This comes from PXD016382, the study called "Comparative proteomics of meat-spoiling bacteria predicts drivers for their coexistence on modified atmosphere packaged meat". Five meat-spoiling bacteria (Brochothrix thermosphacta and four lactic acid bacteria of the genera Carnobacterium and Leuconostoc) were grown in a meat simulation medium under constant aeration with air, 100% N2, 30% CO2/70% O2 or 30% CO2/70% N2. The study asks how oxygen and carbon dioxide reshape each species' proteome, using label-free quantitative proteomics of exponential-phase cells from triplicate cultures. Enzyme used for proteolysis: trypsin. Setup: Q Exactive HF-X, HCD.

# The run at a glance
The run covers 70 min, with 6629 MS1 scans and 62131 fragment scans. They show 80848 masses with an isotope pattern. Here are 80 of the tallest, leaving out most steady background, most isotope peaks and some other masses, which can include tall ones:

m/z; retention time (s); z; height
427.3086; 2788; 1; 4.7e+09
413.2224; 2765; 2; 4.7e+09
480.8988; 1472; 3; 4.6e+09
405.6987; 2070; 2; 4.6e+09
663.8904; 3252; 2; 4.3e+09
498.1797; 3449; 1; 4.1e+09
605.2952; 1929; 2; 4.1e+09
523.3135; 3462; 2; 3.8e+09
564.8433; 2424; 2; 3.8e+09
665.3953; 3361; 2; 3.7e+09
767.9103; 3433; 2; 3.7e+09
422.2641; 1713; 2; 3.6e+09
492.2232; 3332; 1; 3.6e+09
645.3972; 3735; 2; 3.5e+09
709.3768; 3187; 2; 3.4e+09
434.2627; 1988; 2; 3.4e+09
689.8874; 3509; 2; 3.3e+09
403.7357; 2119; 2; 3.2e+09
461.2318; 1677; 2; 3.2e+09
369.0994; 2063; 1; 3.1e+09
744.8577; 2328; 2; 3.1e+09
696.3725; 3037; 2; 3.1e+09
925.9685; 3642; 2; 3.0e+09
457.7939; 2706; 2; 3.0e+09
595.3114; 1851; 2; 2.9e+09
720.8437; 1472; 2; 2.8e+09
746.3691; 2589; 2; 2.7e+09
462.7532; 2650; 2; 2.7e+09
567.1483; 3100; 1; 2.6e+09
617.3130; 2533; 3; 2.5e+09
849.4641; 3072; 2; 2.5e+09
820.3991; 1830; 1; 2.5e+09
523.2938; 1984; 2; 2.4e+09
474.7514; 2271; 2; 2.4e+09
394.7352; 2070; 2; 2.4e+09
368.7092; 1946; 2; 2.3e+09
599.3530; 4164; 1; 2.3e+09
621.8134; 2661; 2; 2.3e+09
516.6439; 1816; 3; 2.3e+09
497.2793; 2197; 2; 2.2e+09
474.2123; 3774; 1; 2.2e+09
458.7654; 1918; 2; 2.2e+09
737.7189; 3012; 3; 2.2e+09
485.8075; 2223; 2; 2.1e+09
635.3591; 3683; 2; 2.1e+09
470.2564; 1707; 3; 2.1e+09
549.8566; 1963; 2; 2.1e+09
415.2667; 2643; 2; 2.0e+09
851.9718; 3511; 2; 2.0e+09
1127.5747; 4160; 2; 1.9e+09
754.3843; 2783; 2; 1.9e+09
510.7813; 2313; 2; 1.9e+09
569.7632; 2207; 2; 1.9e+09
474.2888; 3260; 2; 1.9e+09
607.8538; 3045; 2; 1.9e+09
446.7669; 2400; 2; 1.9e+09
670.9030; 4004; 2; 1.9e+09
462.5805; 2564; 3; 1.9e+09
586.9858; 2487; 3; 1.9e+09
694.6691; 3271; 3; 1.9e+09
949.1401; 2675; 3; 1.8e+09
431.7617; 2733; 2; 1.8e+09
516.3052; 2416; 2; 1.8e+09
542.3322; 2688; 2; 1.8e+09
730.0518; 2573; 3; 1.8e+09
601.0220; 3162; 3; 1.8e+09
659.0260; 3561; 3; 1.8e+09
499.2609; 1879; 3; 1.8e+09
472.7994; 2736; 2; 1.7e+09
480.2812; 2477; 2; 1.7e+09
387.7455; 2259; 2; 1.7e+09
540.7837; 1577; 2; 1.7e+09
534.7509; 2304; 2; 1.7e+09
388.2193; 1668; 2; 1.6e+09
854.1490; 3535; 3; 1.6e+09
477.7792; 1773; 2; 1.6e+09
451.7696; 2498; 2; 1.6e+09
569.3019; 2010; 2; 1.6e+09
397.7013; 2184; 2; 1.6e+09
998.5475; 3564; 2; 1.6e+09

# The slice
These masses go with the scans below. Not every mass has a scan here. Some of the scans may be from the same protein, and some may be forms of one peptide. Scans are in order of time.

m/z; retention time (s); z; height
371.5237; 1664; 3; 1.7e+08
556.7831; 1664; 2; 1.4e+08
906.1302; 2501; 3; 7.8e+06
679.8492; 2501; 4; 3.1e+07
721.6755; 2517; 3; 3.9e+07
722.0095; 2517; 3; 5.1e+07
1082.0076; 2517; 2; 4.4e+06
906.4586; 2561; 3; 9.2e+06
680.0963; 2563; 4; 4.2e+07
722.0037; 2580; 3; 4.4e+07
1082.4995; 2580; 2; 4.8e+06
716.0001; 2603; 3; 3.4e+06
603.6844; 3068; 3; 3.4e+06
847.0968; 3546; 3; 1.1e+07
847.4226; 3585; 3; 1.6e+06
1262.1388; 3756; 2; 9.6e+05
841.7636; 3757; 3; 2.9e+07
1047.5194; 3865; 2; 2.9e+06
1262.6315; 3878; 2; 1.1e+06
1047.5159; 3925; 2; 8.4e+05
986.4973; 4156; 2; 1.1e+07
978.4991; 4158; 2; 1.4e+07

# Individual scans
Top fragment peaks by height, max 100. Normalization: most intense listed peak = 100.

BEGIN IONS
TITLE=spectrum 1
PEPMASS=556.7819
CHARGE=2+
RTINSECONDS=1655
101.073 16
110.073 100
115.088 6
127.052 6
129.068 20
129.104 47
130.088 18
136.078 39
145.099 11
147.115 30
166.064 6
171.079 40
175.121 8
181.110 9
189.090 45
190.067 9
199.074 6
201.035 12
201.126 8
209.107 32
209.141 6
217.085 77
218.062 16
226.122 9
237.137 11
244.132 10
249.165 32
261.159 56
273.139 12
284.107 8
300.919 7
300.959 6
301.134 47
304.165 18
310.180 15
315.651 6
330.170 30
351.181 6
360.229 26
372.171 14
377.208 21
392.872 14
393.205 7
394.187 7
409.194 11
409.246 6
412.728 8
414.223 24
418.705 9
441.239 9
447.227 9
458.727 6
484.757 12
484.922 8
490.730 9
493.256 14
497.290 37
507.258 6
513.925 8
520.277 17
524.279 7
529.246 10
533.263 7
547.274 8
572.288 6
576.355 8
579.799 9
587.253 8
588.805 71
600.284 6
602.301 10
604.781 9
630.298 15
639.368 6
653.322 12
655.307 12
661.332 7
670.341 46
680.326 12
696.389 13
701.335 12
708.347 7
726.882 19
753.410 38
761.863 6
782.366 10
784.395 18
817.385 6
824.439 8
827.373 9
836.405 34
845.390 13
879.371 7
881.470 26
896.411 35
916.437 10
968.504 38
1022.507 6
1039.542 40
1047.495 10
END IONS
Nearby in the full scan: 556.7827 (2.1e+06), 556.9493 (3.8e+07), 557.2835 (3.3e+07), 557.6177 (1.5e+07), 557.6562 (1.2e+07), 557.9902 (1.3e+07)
Peak identities: {"175.121": "y1", "304.165": "y2", "836.405": "y7", "418.705": "y7++", "249.165": "a2", "136.078": "imm(Y)"}
ID: YISAMKDER - 90%
Source protein: 6-phosphogluconate dehydrogenase, decarboxylating (gndA, A0AAW9K7Q2)
Likely co-fragmented peptide: GC[+57.0215]NEEDVYK/2 at m/z 557.24, with y1 147.115, b2 218.062, y2 310.180, y4 524.279, y5 653.322, y6 782.366, y7 896.411

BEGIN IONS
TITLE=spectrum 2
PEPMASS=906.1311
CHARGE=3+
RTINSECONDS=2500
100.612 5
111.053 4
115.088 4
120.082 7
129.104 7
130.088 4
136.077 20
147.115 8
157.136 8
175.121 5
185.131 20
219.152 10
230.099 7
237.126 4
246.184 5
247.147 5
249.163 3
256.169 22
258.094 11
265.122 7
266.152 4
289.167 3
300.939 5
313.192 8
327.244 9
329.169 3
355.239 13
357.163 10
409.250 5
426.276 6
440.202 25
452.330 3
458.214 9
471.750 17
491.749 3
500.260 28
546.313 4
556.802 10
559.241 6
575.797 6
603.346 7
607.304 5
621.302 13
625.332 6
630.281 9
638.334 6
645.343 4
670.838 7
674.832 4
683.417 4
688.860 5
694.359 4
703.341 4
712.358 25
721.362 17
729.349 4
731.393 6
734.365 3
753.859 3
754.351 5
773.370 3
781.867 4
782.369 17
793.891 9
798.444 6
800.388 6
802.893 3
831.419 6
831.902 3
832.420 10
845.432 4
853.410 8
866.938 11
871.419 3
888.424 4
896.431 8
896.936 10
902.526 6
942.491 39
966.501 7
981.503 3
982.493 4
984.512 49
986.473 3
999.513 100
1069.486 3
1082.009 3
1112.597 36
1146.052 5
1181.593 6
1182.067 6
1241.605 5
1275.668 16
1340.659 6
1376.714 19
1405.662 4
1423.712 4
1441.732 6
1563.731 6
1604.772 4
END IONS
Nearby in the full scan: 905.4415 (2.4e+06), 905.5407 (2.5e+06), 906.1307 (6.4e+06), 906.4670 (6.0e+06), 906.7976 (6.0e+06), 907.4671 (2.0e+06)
Peak identities: {"147.115": "y1", "246.184": "y2", "409.250": "y3", "546.313": "y4", "731.393": "y7", "845.432": "y8", "942.491": "y9", "471.750": "y9++", "999.513": "y10", "500.260": "y10++", "1112.597": "y11", "556.802": "y11++", "1275.668": "y12", "638.334": "y12++", "1376.714": "y13", "688.860": "y13++", "866.938": "y16++", "1082.009": "y20++", "1146.052": "y21++", "185.131": "b2", "256.169": "b3", "355.239": "b4", "426.276": "b5", "683.417": "b7", "798.444": "b8", "984.512": "b10", "1241.605": "b12", "621.302": "b12++", "1340.659": "b13", "670.838": "b13++", "721.362": "b14++", "1604.772": "b15", "802.893": "b15++", "129.104": "y1-H2O", "130.088": "y1-NH3", "982.493": "y10-NH3", "491.749": "y10-NH3++", "966.501": "b10-H2O", "1423.712": "b14-H2O", "712.358": "b14-H2O++", "793.891": "b15-H2O++", "157.136": "a2", "327.244": "a4", "230.099": "internal-PC[+57.0215]-CO", "237.126": "internal-TY-CO", "258.094": "internal-PC[+57.0215]", "265.122": "internal-TY", "313.192": "internal-AAVA", "357.163": "internal-PC[+57.0215]V", "458.214": "internal-PC[+57.0215]VT", "734.365": "internal-PC[+57.0215]VTYI", "136.077": "imm(Y)"}
ID: IAAVAKEDGEPC[+57.0215]VTYIGPNGAGHYVK - 99%
Source protein: 6-phosphogluconate dehydrogenase, decarboxylating (gndA, A0AAW9K7Q2)

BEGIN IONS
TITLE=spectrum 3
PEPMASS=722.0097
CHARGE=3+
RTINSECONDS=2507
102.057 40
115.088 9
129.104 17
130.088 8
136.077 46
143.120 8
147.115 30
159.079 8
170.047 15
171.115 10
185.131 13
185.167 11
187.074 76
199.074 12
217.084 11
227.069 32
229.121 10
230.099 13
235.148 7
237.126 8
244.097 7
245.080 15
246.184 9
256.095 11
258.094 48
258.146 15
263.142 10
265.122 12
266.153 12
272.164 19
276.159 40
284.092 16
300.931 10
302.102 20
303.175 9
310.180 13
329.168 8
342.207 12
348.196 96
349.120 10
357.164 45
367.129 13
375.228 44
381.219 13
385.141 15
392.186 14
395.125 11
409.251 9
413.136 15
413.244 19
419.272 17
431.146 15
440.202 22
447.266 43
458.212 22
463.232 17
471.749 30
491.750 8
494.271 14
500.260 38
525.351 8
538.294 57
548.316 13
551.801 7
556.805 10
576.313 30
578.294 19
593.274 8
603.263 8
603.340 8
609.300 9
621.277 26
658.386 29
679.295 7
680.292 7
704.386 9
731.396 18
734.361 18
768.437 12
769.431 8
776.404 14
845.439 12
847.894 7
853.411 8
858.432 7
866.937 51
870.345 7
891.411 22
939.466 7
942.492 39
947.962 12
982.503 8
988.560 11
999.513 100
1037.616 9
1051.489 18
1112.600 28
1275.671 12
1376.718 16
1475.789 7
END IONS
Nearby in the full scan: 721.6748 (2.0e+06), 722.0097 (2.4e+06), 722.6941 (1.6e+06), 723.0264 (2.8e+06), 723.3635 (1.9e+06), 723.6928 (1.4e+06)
Peak identities: {"147.115": "y1", "246.184": "y2", "409.251": "y3", "603.340": "y5", "731.396": "y7", "845.439": "y8", "942.492": "y9", "471.749": "y9++", "999.513": "y10", "500.260": "y10++", "1112.600": "y11", "556.805": "y11++", "1275.671": "y12", "1376.718": "y13", "1475.789": "y14", "866.937": "y16++", "245.080": "b2", "302.102": "b3", "431.146": "b4", "129.104": "y1-H2O", "130.088": "y1-NH3", "463.232": "y9-NH3++", "491.750": "y10-NH3++", "858.432": "y16-NH3++", "227.069": "b2-H2O", "284.092": "b3-H2O", "413.136": "b4-H2O", "870.345": "b8-H2O", "102.057": "a1", "217.084": "a2", "357.164": "internal-PC[+57.0215]V", "458.212": "internal-PC[+57.0215]VT", "621.277": "internal-PC[+57.0215]VTY", "734.361": "internal-PC[+57.0215]VTYI", "136.077": "imm(Y)"}
ID: EDGEPC[+57.0215]VTYIGPNGAGHYVK isolated at M+1 - 99%
Source protein: 6-phosphogluconate dehydrogenase, decarboxylating (gndA, A0AAW9K7Q2)

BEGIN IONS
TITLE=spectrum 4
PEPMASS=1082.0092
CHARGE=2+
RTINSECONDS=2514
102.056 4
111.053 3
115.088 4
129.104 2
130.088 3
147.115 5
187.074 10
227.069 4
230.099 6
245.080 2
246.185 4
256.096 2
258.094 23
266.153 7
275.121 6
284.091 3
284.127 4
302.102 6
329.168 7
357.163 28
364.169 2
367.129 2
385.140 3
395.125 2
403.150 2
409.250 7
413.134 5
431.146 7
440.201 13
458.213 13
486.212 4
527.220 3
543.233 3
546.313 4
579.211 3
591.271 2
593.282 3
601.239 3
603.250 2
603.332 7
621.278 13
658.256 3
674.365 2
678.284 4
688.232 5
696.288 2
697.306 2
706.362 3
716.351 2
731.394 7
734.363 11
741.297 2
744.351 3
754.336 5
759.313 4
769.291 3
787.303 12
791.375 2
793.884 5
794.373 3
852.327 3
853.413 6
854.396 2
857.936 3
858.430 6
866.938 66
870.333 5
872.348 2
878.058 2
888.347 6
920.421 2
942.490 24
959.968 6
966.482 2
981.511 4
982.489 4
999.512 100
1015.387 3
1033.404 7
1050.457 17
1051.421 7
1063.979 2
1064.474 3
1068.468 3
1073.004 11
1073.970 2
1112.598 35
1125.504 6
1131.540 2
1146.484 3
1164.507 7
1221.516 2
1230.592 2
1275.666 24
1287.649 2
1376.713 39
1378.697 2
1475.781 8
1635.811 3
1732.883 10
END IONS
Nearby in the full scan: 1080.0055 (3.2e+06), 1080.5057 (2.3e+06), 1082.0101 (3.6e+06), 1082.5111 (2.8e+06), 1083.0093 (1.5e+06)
Relative to scan 2, the neutral mass is about 553.37 Da lighter. Shared peaks include scan 2's y4, y7, y9, y10, y11, y12, y13 and y16++. Moved by the same mass: that scan's b8 to 245.080 (b2 here), b10 to 431.146 (b4 here), b12 to 688.232 (b6 here), b13 to 787.303 (b7 here), b15 to 1051.421 (b9 here).
Peak identities: {"147.115": "y1", "246.185": "y2", "409.250": "y3", "546.313": "y4", "603.332": "y5", "674.365": "y6", "731.394": "y7", "942.490": "y9", "999.512": "y10", "1112.598": "y11", "1275.666": "y12", "1376.713": "y13", "1475.781": "y14", "1635.811": "y15", "1732.883": "y16", "866.938": "y16++", "959.968": "y18++", "245.080": "b2", "302.102": "b3", "431.146": "b4", "688.232": "b6", "787.303": "b7", "888.347": "b8", "1051.421": "b9", "1164.507": "b10", "1221.516": "b11", "129.104": "y1-H2O", "130.088": "y1-NH3", "982.489": "y10-NH3", "857.936": "y16-H2O++", "858.430": "y16-NH3++", "227.069": "b2-H2O", "284.091": "b3-H2O", "413.134": "b4-H2O", "769.291": "b7-H2O", "870.333": "b8-H2O", "1033.404": "b9-H2O", "1146.484": "b10-H2O", "102.056": "a1", "403.150": "a4", "1073.004": "precursor-H2O++", "187.074": "internal-GE", "230.099": "internal-PC[+57.0215]-CO", "258.094": "internal-PC[+57.0215]", "284.127": "internal-GEP", "357.163": "internal-PC[+57.0215]V", "458.213": "internal-PC[+57.0215]VT", "621.278": "internal-PC[+57.0215]VTY", "734.363": "internal-PC[+57.0215]VTYI"}
ID: EDGEPC[+57.0215]VTYIGPNGAGHYVK - 99%
Source protein: 6-phosphogluconate dehydrogenase, decarboxylating (gndA, A0AAW9K7Q2)

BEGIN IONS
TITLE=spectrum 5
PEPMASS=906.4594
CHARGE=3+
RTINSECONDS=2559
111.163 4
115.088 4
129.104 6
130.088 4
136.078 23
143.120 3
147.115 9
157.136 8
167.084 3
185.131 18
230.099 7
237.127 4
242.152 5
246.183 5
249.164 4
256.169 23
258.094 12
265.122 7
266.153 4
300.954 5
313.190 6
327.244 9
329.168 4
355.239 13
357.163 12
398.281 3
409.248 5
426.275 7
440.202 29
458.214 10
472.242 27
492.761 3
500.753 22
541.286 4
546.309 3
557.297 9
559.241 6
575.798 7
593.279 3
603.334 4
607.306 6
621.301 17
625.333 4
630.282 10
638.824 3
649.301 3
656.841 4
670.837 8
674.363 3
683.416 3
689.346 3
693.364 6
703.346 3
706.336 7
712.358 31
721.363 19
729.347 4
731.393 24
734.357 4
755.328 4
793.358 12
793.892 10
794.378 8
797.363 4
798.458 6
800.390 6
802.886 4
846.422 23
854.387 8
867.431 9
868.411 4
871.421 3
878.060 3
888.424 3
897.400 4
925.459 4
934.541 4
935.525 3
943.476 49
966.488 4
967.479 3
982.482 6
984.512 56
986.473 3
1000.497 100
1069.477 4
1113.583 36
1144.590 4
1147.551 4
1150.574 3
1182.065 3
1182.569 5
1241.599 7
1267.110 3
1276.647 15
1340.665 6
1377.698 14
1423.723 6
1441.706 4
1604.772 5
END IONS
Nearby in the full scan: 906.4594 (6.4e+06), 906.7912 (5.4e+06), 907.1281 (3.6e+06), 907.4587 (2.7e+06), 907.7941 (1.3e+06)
Relative to scan 2, the neutral mass is about 0.98 Da heavier. The peaks in common include scan 2's b14++, b15, b15++, y1, y2, y3, y4 and y7. Shifted by that mass, divided by the ion's charge: that scan's y8 to 846.422, y9 to 943.476, y9++ to 472.242, y10 to 1000.497, y10++ to 500.753.
Peak identities: {"147.115": "y1", "246.183": "y2", "409.248": "y3", "546.309": "y4", "603.334": "y5", "674.363": "y6", "731.393": "y7", "846.422": "y8", "943.476": "y9", "472.242": "y9++", "1000.497": "y10", "500.753": "y10++", "1113.583": "y11", "557.297": "y11++", "1276.647": "y12", "638.824": "y12++", "1377.698": "y13", "689.346": "y13++", "867.431": "y16++", "1182.065": "y22++", "1267.110": "y24++", "185.131": "b2", "256.169": "b3", "355.239": "b4", "426.275": "b5", "683.416": "b7", "984.512": "b10", "492.761": "b10++", "541.286": "b11++", "1241.599": "b12", "621.301": "b12++", "1340.665": "b13", "670.837": "b13++", "1441.706": "b14", "721.363": "b14++", "1604.772": "b15", "802.886": "b15++", "129.104": "y1-H2O", "130.088": "y1-NH3", "967.479": "b10-NH3", "712.358": "b14-H2O++", "793.892": "b15-H2O++", "794.378": "b15-NH3++", "157.136": "a2", "327.244": "a4", "398.281": "a5", "230.099": "internal-PC[+57.0215]-CO", "237.127": "internal-TY-CO", "242.152": "internal-AAV", "258.094": "internal-PC[+57.0215]", "265.122": "internal-TY", "313.190": "internal-AAVA", "357.163": "internal-PC[+57.0215]V", "458.214": "internal-PC[+57.0215]VT", "136.078": "imm(Y)", "1182.569": "y22++ iso1"}
ID: IAAVAKEDGEPC[+57.0215]VTYIGPN[+0.9840]GAGHYVK - 99%
Source protein: 6-phosphogluconate dehydrogenase, decarboxylating (gndA, A0AAW9K7Q2)

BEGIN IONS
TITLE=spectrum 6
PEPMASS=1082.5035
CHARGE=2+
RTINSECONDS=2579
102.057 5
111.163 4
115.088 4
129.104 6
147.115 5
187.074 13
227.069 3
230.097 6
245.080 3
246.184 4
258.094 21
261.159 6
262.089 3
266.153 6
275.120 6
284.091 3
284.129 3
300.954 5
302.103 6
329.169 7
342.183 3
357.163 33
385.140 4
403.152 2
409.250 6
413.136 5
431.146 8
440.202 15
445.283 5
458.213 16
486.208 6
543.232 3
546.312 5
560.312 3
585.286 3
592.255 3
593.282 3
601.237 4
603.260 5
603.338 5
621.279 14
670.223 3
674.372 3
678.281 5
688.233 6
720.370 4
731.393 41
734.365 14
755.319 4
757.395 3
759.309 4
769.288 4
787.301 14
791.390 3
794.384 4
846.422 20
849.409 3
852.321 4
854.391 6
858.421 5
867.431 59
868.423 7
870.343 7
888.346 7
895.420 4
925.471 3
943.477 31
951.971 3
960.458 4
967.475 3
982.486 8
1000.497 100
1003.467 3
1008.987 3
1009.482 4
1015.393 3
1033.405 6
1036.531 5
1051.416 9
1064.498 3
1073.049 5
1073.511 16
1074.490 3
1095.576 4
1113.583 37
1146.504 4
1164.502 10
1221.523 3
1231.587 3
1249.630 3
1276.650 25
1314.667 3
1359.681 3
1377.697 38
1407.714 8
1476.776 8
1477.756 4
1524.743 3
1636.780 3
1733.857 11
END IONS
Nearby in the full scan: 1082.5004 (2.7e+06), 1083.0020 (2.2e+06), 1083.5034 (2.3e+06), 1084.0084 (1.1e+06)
Relative to scan 4, the neutral mass is about 0.99 Da heavier. Shared peaks include scan 4's b11, y1, y2, y3, y4, y5, y6 and y7. Shifted by that mass: scan 4's y9 to 943.477, y10 to 1000.497, y11 to 1113.583, y12 to 1276.650, y13 to 1377.697.
Peak identities: {"147.115": "y1", "246.184": "y2", "409.250": "y3", "546.312": "y4", "603.338": "y5", "674.372": "y6", "731.393": "y7", "846.422": "y8", "943.477": "y9", "1000.497": "y10", "1113.583": "y11", "1276.650": "y12", "1377.697": "y13", "1476.776": "y14", "1733.857": "y16", "867.431": "y16++", "960.458": "y18++", "245.080": "b2", "302.103": "b3", "431.146": "b4", "688.233": "b6", "787.301": "b7", "888.346": "b8", "1051.416": "b9", "1164.502": "b10", "1221.523": "b11", "129.104": "y1-H2O", "1359.681": "y13-H2O", "858.421": "y16-H2O++", "227.069": "b2-H2O", "284.091": "b3-H2O", "413.136": "b4-H2O", "670.223": "b6-H2O", "769.288": "b7-H2O", "870.343": "b8-H2O", "1033.405": "b9-H2O", "102.057": "a1", "403.152": "a4", "759.309": "a7", "187.074": "internal-GE", "230.097": "internal-PC[+57.0215]-CO", "258.094": "internal-PC[+57.0215]", "284.129": "internal-GEP", "357.163": "internal-PC[+57.0215]V", "458.213": "internal-PC[+57.0215]VT", "486.208": "internal-EPC[+57.0215]V", "621.279": "internal-PC[+57.0215]VTY", "734.365": "internal-PC[+57.0215]VTYI"}
ID: EDGEPC[+57.0215]VTYIGPN[+0.9840]GAGHYVK - 99%
Source protein: 6-phosphogluconate dehydrogenase, decarboxylating (gndA, A0AAW9K7Q2)

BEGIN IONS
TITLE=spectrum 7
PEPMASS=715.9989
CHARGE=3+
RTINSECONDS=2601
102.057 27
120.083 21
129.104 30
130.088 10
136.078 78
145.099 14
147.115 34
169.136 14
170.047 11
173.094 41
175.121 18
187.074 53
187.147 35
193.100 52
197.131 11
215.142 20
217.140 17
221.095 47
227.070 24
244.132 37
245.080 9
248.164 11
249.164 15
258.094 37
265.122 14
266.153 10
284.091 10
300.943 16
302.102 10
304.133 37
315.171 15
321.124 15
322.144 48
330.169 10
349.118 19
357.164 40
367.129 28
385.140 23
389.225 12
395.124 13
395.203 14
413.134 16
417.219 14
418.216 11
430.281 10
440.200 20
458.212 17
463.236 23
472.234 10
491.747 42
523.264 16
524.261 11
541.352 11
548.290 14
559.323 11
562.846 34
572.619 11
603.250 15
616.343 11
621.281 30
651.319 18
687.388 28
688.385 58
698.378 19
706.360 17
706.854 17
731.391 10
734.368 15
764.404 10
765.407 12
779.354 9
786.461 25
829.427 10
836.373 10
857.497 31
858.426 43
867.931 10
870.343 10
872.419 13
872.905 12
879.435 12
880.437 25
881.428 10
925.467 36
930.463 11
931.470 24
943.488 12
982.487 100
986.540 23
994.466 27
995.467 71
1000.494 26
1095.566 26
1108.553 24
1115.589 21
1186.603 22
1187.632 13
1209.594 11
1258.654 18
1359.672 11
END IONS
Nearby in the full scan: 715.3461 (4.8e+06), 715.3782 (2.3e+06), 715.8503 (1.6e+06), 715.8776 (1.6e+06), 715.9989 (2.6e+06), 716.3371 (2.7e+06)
Peak identities: {"147.115": "y1", "731.391": "y7", "925.467": "y9", "463.236": "y9++", "982.487": "y10", "491.747": "y10++", "1095.566": "y11", "548.290": "y11++", "858.426": "y16++", "245.080": "b2", "302.102": "b3", "129.104": "y1-H2O", "130.088": "y1-NH3", "227.070": "b2-H2O", "284.091": "b3-H2O", "413.134": "b4-H2O", "870.343": "b8-H2O", "102.057": "a1", "357.164": "internal-PC[+57.0215]V", "458.212": "internal-PC[+57.0215]VT", "621.281": "internal-PC[+57.0215]VTY", "734.368": "internal-PC[+57.0215]VTYI", "136.078": "imm(Y)"}
ID: EDGEPC[+57.0215]VTYIGPN[-17.0265]GAGHYVK - 40%
Source protein: 6-phosphogluconate dehydrogenase, decarboxylating (gndA, A0AAW9K7Q2), if the peptide is right

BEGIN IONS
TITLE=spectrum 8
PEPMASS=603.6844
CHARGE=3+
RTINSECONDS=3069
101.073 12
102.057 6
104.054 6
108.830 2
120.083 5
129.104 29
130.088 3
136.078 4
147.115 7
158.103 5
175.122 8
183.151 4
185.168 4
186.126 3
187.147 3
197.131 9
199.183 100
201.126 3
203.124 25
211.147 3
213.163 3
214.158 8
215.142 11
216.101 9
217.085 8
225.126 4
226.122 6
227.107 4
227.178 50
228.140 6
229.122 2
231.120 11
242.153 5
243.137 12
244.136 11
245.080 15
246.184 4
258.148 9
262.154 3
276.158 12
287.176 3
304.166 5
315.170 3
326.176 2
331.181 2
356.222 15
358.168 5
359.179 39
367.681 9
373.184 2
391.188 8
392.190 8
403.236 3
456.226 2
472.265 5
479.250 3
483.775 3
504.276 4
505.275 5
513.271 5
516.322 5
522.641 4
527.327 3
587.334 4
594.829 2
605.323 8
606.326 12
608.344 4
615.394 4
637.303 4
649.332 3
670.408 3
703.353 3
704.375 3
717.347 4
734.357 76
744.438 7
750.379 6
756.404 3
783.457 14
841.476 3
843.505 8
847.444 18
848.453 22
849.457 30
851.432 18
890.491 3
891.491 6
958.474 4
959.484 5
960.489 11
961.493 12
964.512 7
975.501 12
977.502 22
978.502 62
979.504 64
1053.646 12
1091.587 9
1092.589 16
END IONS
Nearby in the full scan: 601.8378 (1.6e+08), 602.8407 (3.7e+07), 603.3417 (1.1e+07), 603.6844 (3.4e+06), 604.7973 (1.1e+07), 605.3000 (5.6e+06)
Peak identities: {"175.122": "y1", "403.236": "y3", "516.322": "y4", "615.394": "y5", "744.438": "y6", "843.505": "y7", "1053.646": "y9", "527.327": "y9++", "670.408": "y12++", "783.457": "y14++", "522.641": "y14+++", "244.136": "b2", "756.404": "b7", "483.775": "b9++", "226.122": "b2-H2O", "227.107": "b2-NH3", "102.057": "imm(E)"}
ID: KDPETGKPIVEVILDR - 90%
Source protein: 6-phosphogluconate dehydrogenase, decarboxylating (gndA, A0AAW9K7Q2)
Likely co-fragmented peptide: MVQLPGFEER/2 at m/z 603.31, with b2 231.120, y2 304.166, b3 359.179, b4 472.265, y5 637.303, y6 734.357, y7 847.444, y8 975.501

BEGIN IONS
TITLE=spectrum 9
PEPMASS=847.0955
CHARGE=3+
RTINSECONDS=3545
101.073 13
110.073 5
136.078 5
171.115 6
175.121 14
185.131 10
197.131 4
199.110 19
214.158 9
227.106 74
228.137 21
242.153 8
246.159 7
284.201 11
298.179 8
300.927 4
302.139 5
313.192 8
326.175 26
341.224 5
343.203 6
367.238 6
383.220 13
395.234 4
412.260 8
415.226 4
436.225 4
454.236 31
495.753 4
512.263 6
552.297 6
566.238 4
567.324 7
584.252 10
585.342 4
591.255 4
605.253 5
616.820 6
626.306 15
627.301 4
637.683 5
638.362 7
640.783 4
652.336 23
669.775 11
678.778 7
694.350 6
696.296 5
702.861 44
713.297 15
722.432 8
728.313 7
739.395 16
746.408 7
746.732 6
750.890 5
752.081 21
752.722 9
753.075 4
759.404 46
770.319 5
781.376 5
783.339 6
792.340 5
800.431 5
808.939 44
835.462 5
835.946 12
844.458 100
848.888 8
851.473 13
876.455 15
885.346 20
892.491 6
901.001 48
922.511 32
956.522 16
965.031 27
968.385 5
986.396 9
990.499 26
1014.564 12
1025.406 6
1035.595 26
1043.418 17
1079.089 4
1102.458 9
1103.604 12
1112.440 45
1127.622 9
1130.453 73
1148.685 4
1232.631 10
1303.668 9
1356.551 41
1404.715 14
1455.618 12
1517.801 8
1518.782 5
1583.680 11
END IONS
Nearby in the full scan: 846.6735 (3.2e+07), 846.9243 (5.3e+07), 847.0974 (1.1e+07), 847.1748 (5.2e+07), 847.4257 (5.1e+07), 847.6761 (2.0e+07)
Peak identities: {"175.121": "y1", "722.432": "y6", "851.473": "y7", "922.511": "y8", "1035.595": "y9", "1148.685": "y10", "652.336": "b6", "781.376": "b7", "696.296": "b12++", "101.073": "imm(Q)", "110.073": "imm(H)", "136.078": "imm(Y)"}
ID: MVHNGIEYGDM[+15.9949]QLIAESYALLR - 90%
Source protein: 6-phosphogluconate dehydrogenase, decarboxylating (gndA, A0AAW9K7Q2)

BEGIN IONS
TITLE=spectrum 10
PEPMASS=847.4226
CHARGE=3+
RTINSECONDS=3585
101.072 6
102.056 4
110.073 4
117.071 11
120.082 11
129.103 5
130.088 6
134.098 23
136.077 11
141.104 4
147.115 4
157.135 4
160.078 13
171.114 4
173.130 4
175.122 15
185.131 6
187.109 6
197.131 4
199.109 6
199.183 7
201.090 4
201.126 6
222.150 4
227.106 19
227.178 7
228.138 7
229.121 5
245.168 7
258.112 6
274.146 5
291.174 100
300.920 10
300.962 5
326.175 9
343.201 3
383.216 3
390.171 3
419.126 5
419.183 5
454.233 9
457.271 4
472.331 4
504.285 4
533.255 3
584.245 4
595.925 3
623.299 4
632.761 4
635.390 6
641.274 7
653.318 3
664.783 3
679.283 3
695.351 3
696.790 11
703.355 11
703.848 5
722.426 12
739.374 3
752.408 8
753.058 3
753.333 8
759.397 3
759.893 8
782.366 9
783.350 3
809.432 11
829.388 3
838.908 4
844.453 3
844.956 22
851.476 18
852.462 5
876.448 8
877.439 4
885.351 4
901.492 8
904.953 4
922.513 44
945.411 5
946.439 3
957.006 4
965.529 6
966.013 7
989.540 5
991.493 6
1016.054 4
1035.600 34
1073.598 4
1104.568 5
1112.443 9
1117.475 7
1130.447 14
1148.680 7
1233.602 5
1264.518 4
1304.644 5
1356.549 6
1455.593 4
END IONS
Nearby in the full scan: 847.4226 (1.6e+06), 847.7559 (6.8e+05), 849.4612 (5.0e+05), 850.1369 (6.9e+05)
Compared with scan 9, the neutral mass is about 0.98 Da heavier. Recurring here: scan 9's y1, y6, y7, y8, y9 and y10. Shifted by that mass, divided by the ion's charge: scan 9's b6 to 653.318, b7 to 782.366, b12++ to 696.790.
Peak identities: {"175.122": "y1", "472.331": "y4", "635.390": "y5", "722.426": "y6", "851.476": "y7", "922.513": "y8", "1035.600": "y9", "1148.680": "y10", "653.318": "b6", "782.366": "b7", "1117.475": "b10", "1264.518": "b11", "632.761": "b11++", "696.790": "b12++", "753.333": "b13++", "101.072": "imm(Q)", "102.056": "imm(E)", "110.073": "imm(H)", "136.077": "imm(Y)"}
ID: MVHN[+0.9840]GIEYGDM[+15.9949]QLIAESYALLR - 90%
Source protein: 6-phosphogluconate dehydrogenase, decarboxylating (gndA, A0AAW9K7Q2)

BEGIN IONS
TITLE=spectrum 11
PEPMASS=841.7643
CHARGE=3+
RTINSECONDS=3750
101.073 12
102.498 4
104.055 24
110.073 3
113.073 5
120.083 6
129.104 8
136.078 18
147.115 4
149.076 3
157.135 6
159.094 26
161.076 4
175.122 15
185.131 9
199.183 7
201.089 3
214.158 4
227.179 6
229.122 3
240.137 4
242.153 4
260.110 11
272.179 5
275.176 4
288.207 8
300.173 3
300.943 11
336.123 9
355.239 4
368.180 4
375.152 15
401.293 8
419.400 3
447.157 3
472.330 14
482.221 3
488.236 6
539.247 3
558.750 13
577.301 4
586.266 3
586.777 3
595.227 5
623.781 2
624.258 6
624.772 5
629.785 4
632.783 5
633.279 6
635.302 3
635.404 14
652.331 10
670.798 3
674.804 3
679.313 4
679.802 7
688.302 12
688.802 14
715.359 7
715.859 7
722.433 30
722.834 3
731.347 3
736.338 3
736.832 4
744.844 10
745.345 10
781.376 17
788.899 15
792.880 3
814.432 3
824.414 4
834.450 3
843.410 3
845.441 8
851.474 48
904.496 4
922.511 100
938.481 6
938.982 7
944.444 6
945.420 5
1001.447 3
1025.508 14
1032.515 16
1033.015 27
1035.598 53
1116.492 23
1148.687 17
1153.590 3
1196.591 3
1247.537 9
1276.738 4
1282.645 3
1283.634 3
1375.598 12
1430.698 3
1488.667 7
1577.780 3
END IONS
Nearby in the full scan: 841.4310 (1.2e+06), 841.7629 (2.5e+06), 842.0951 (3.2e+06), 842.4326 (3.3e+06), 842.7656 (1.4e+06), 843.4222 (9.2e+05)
Relative to scan 9, the neutral mass is about 15.99 Da lighter. Shared peaks include scan 9's b6, b7, y1, y6, y7, y8, y9 and y10. Shifted by that mass, divided by the ion's charge: that scan's b12++ to 688.302.
Peak identities: {"175.122": "y1", "288.207": "y2", "401.293": "y3", "472.330": "y4", "722.433": "y6", "851.474": "y7", "922.511": "y8", "1035.598": "y9", "1148.687": "y10", "1276.738": "y11", "368.180": "b3", "482.221": "b4", "539.247": "b5", "652.331": "b6", "781.376": "b7", "944.444": "b8", "1116.492": "b10", "558.750": "b10++", "1247.537": "b11", "1375.598": "b12", "688.302": "b12++", "1488.667": "b13", "744.844": "b13++", "834.450": "y7-NH3", "904.496": "y8-H2O", "635.302": "b6-NH3", "736.338": "b13-NH3++", "792.880": "b14-NH3++", "157.135": "internal-IA-CO", "185.131": "internal-IA", "199.183": "internal-LI-CO", "201.089": "internal-AE", "214.158": "internal-QL-CO", "227.179": "internal-LI", "242.153": "internal-QL", "260.110": "internal-MQ", "336.123": "internal-YGD", "355.239": "internal-QLI", "101.073": "imm(Q)", "104.055": "imm(M)", "110.073": "imm(H)", "136.078": "imm(Y)", "688.802": "b12++ iso1", "745.345": "b13++ iso1"}
ID: MVHNGIEYGDMQLIAESYALLR - 99%
Source protein: 6-phosphogluconate dehydrogenase, decarboxylating (gndA, A0AAW9K7Q2)

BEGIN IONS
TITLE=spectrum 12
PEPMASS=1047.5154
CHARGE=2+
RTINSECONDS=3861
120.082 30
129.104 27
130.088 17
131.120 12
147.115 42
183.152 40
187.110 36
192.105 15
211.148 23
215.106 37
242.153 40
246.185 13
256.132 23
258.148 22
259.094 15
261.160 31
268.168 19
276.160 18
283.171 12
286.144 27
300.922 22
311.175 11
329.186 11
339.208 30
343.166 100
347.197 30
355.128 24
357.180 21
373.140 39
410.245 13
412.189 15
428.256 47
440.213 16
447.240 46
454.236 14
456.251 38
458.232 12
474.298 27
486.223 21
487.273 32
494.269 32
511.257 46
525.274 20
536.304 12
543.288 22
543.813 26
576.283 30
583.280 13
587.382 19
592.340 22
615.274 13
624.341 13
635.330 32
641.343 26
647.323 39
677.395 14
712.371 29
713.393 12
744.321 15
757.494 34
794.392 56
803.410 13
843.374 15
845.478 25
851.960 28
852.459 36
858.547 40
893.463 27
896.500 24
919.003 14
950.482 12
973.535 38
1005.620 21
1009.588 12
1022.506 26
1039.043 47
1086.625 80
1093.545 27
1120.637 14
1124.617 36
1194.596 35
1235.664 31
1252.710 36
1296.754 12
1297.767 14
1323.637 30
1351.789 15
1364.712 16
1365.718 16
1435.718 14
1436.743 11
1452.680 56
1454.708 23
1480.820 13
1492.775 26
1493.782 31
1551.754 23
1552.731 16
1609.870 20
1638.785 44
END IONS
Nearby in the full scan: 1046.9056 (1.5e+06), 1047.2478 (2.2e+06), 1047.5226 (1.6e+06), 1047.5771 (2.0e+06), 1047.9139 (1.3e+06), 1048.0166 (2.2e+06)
Peak identities: {"147.115": "y1", "261.160": "y2", "447.240": "y3", "576.283": "y4", "647.323": "y5", "794.392": "y6", "893.463": "y7", "1022.506": "y8", "1093.545": "y9", "1194.596": "y10", "1323.637": "y11", "1452.680": "y12", "1551.754": "y13", "1638.785": "y14", "215.106": "b2", "286.144": "b3", "343.166": "b4", "456.251": "b5", "543.288": "b6", "129.104": "y1-H2O", "130.088": "y1-NH3", "525.274": "b6-H2O", "624.341": "b7-H2O", "187.110": "a2", "258.148": "a3", "428.256": "a5", "242.153": "internal-AGL", "329.186": "internal-AGLS", "120.082": "imm(F)"}
ID: DVAGLSVEETAEVFAEWNK - 99%
Source protein: 6-phosphogluconate dehydrogenase, decarboxylating (gndA, A0AAW9K7Q2)
Likely co-fragmented peptide: EENIEEVKDIAIAFFAEK/2 at m/z 1048.05, with b2 259.094, y2 276.160, y3 347.197, b3 373.140, b4 486.223, y4 494.269, b5 615.274, y6 712.371, y8 896.500, y9 1009.588, y10 1124.617, y11 1252.710, y13 1480.820, y14 1609.870

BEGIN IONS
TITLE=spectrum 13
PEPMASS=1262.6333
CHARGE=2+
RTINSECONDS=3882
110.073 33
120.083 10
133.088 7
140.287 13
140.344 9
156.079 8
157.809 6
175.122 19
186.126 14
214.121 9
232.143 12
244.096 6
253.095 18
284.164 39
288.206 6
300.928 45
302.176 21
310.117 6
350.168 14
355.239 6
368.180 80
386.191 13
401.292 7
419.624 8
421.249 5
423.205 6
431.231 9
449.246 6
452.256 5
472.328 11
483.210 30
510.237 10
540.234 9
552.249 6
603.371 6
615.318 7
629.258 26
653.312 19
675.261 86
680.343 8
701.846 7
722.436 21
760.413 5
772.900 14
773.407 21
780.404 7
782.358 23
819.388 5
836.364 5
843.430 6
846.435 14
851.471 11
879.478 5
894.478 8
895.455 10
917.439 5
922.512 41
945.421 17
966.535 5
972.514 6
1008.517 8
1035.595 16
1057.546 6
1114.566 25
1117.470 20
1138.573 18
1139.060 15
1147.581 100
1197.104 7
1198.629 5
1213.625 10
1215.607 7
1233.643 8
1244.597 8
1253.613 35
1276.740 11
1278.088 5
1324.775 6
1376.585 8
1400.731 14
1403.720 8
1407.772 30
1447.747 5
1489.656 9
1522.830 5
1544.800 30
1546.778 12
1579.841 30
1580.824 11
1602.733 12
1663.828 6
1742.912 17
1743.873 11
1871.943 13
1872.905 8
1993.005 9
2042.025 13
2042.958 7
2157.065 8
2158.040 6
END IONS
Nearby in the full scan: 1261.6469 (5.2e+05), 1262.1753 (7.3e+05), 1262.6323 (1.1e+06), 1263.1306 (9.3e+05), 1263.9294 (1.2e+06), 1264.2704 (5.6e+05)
Compared with scan 11, the neutral mass is about 0.98 Da heavier. The peaks in common include that scan's y2, y3, y4, y6, y7, y8, y9 and y11. Moved by the same mass: scan 11's b4 to 483.210, b5 to 540.234, b6 to 653.312, b7 to 782.358, b8 to 945.421.
Peak identities: {"175.122": "y1", "288.206": "y2", "401.292": "y3", "472.328": "y4", "722.436": "y6", "851.471": "y7", "922.512": "y8", "1035.595": "y9", "1276.740": "y11", "1407.772": "y12", "1522.830": "y13", "1579.841": "y14", "1742.912": "y15", "1871.943": "y16", "2042.025": "y18", "2157.065": "y19", "1147.581": "y20++", "1197.104": "y21++", "368.180": "b3", "483.210": "b4", "540.234": "b5", "653.312": "b6", "782.358": "b7", "945.421": "b8", "1117.470": "b10", "1376.585": "b12", "1489.656": "b13", "1602.733": "b14", "1138.573": "y20-H2O++", "1139.060": "y20-NH3++", "350.168": "b3-H2O", "1253.613": "precursor-H2O++", "253.095": "internal-HN[+0.9840]", "310.117": "internal-HN[+0.9840]G", "355.239": "internal-QLI", "423.205": "internal-HN[+0.9840]GI", "110.073": "imm(H)"}
ID: MVHN[+0.9840]GIEYGDMQLIAESYALLR - 99%
Source protein: 6-phosphogluconate dehydrogenase, decarboxylating (gndA, A0AAW9K7Q2)

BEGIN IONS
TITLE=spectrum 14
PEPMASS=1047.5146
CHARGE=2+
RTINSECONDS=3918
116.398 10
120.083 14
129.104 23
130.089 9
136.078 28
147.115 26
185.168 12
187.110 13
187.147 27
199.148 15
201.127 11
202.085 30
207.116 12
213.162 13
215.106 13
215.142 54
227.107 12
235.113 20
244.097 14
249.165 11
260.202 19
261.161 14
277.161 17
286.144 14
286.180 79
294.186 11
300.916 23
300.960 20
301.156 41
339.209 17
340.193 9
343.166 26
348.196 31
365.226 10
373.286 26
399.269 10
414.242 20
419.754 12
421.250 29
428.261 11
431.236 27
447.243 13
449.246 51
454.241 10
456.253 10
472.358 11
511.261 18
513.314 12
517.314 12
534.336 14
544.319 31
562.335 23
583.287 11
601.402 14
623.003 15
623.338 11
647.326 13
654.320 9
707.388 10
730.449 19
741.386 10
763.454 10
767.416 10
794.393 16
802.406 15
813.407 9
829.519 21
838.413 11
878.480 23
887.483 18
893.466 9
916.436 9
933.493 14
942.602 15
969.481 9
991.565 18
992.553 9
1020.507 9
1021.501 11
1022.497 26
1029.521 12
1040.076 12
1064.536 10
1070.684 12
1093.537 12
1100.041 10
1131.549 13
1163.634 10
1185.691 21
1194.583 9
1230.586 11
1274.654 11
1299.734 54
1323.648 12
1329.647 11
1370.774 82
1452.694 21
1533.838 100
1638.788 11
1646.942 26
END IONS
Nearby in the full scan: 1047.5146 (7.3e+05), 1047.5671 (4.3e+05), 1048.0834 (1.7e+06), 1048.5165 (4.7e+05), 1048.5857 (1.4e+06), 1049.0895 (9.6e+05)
The same precursor as scan 12. The peaks in common include scan 12's y6, y7, y8, y9, y10, y11, y12 and y14.
Peak identities: {"147.115": "y1", "261.161": "y2", "447.243": "y3", "647.326": "y5", "794.393": "y6", "893.466": "y7", "1022.497": "y8", "1093.537": "y9", "1194.583": "y10", "1323.648": "y11", "1452.694": "y12", "1638.788": "y14", "215.106": "b2", "286.144": "b3", "343.166": "b4", "456.253": "b5", "129.104": "y1-H2O", "130.089": "y1-NH3", "187.110": "a2", "120.083": "imm(F)"}
ID: DVAGLSVEETAEVFAEWNK - 90%
Source protein: 6-phosphogluconate dehydrogenase, decarboxylating (gndA, A0AAW9K7Q2)
Likely co-fragmented peptide: TLAYLYANDQLVEEVLLK/2 at m/z 1048.09, with b2 215.142, y2 260.202, b3 286.180, y3 373.286, b4 449.246, y4 472.358, b5 562.335, y5 601.402, y6 730.449, y7 829.519, y8 942.602, y10 1185.691, y11 1299.734, y12 1370.774, y13 1533.838

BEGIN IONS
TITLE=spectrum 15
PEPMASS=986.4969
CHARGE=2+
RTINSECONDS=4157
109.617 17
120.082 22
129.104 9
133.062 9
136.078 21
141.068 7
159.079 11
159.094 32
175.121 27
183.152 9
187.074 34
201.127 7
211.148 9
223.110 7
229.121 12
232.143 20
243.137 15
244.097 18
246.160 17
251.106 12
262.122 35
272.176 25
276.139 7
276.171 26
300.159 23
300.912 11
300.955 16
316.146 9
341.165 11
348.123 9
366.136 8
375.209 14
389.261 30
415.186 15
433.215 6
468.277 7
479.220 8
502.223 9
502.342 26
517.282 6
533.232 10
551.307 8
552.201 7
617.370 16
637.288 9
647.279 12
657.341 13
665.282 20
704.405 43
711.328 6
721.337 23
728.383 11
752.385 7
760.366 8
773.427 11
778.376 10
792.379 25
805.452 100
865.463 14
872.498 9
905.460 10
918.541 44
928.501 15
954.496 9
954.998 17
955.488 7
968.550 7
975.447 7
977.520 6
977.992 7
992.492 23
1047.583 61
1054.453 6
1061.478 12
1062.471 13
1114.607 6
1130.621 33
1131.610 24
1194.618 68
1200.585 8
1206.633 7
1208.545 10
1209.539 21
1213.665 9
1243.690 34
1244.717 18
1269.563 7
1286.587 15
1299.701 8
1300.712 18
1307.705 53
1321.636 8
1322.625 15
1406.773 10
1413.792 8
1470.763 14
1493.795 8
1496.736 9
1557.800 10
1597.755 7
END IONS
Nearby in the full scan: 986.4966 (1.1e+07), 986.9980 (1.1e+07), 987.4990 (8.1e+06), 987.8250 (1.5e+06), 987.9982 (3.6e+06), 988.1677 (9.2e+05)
Peak identities: {"175.121": "y1", "276.171": "y2", "502.342": "y4", "617.370": "y5", "704.405": "y6", "805.452": "y7", "918.541": "y8", "1047.583": "y9", "1194.618": "y10", "1307.705": "y11", "1470.763": "y12", "1557.800": "y13", "187.074": "b2", "300.159": "b3", "415.186": "b4", "502.223": "b5", "665.282": "b6", "778.376": "b7", "1054.453": "b9", "1130.621": "y10-CH4SO", "1406.773": "y12-CH4SO", "1493.795": "y13-CH4SO", "647.279": "b6-H2O", "760.366": "b7-H2O", "159.079": "a2", "637.288": "a6", "954.496": "precursor-CH4SO++", "348.123": "internal-DSY-H2O", "366.136": "internal-DSY", "479.220": "internal-LDSY", "136.078": "imm(Y)", "954.998": "precursor-CH4SO++ iso1"}
ID: GELDSYLM[+15.9949]EITSDILTR - 99%
Source protein: 6-phosphogluconate dehydrogenase, decarboxylating (gndA, A0AAW9K7Q2)

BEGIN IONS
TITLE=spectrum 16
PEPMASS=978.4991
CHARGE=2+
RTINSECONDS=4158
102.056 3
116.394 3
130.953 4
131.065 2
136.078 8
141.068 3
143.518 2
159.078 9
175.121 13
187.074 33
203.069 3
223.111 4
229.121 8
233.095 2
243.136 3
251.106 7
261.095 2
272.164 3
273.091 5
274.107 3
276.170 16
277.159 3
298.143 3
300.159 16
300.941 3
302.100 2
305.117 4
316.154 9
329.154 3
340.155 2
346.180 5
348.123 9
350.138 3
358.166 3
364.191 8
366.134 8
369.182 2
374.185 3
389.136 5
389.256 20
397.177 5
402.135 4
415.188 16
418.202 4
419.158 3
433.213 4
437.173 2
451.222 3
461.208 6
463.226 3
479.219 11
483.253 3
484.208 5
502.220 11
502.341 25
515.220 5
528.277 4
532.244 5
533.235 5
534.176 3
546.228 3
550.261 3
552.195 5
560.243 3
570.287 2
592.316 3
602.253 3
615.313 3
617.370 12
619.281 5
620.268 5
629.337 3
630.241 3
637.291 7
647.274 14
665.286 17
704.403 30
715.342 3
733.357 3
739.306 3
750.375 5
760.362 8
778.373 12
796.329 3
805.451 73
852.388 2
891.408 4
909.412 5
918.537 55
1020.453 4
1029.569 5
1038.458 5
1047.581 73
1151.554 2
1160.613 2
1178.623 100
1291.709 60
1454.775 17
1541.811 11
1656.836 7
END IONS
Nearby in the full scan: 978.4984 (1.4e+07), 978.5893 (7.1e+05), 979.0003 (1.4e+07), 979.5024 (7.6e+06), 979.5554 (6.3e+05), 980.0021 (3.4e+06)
Against scan 15, the neutral mass is about 16.00 Da lighter. Shared peaks include that scan's y1, y2, y4, y5, y6, y7, y8 and y9. Moved by the same mass: scan 15's b9 to 1038.458, y10 to 1178.623, y11 to 1291.709, y12 to 1454.775, y13 to 1541.811.
Peak identities: {"175.121": "y1", "276.170": "y2", "389.256": "y3", "502.341": "y4", "617.370": "y5", "704.403": "y6", "805.451": "y7", "918.537": "y8", "1047.581": "y9", "1178.623": "y10", "1291.709": "y11", "1454.775": "y12", "1541.811": "y13", "1656.836": "y14", "187.074": "b2", "300.159": "b3", "415.188": "b4", "502.220": "b5", "665.286": "b6", "778.373": "b7", "909.412": "b8", "1038.458": "b9", "1151.554": "b10", "1029.569": "y9-H2O", "1160.613": "y10-H2O", "397.177": "b4-H2O", "484.208": "b5-H2O", "647.274": "b6-H2O", "760.362": "b7-H2O", "891.408": "b8-H2O", "1020.453": "b9-H2O", "159.078": "a2", "272.164": "a3", "637.291": "a6", "750.375": "a7", "203.069": "internal-DS", "223.111": "internal-SY-CO", "229.121": "internal-LD", "233.095": "internal-SY-H2O", "243.136": "internal-EL", "251.106": "internal-SY", "261.095": "internal-ME", "277.159": "internal-YL", "298.143": "internal-LDS-H2O", "316.154": "internal-LDS", "340.155": "internal-ELD-H2O", "346.180": "internal-SYL-H2O", "348.123": "internal-DSY-H2O", "358.166": "internal-ELD", "364.191": "internal-SYL", "366.134": "internal-DSY", "479.219": "internal-LDSY", "102.056": "imm(E)", "136.078": "imm(Y)"}
ID: GELDSYLMEITSDILTR - 99%
Source protein: 6-phosphogluconate dehydrogenase, decarboxylating (gndA, A0AAW9K7Q2)

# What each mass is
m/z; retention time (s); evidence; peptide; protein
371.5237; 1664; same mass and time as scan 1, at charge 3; YISAMKDER; gndA
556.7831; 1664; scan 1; YISAMKDER; gndA
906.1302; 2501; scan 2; IAAVAKEDGEPC[+57.0215]VTYIGPNGAGHYVK; gndA
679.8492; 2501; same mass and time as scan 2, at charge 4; IAAVAKEDGEPC[+57.0215]VTYIGPNGAGHYVK; gndA
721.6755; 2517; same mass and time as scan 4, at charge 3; EDGEPC[+57.0215]VTYIGPNGAGHYVK; gndA
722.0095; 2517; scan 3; EDGEPC[+57.0215]VTYIGPNGAGHYVK isolated at M+1; gndA
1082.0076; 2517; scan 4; EDGEPC[+57.0215]VTYIGPNGAGHYVK; gndA
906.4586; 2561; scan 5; IAAVAKEDGEPC[+57.0215]VTYIGPN[+0.9840]GAGHYVK; gndA
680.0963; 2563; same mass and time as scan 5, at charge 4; IAAVAKEDGEPC[+57.0215]VTYIGPN[+0.9840]GAGHYVK; gndA
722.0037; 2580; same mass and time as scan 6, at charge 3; EDGEPC[+57.0215]VTYIGPN[+0.9840]GAGHYVK; gndA
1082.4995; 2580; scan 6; EDGEPC[+57.0215]VTYIGPN[+0.9840]GAGHYVK; gndA
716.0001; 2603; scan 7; EDGEPC[+57.0215]VTYIGPN[-17.0265]GAGHYVK (only a guess); gndA, if the peptide is right
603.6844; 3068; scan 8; KDPETGKPIVEVILDR; gndA
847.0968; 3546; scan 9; MVHNGIEYGDM[+15.9949]QLIAESYALLR; gndA
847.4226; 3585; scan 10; MVHN[+0.9840]GIEYGDM[+15.9949]QLIAESYALLR; gndA
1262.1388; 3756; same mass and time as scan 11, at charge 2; MVHNGIEYGDMQLIAESYALLR; gndA
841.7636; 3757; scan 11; MVHNGIEYGDMQLIAESYALLR; gndA
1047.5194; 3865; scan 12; DVAGLSVEETAEVFAEWNK; gndA
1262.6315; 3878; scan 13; MVHN[+0.9840]GIEYGDMQLIAESYALLR; gndA
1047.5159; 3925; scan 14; DVAGLSVEETAEVFAEWNK; gndA
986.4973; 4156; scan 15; GELDSYLM[+15.9949]EITSDILTR; gndA
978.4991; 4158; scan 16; GELDSYLMEITSDILTR; gndA

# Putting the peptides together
- Scans 1, 2, 3, 4, 5, 6, 8, 9, 10, 11, 12, 13, 14, 15 and 16: 7 peptides of 6-phosphogluconate dehydrogenase, decarboxylating (gndA, A0AAW9K7Q2). These scans cover residues 159-258 and 290-298 of its 475 residues. Scan 7 may belong here too.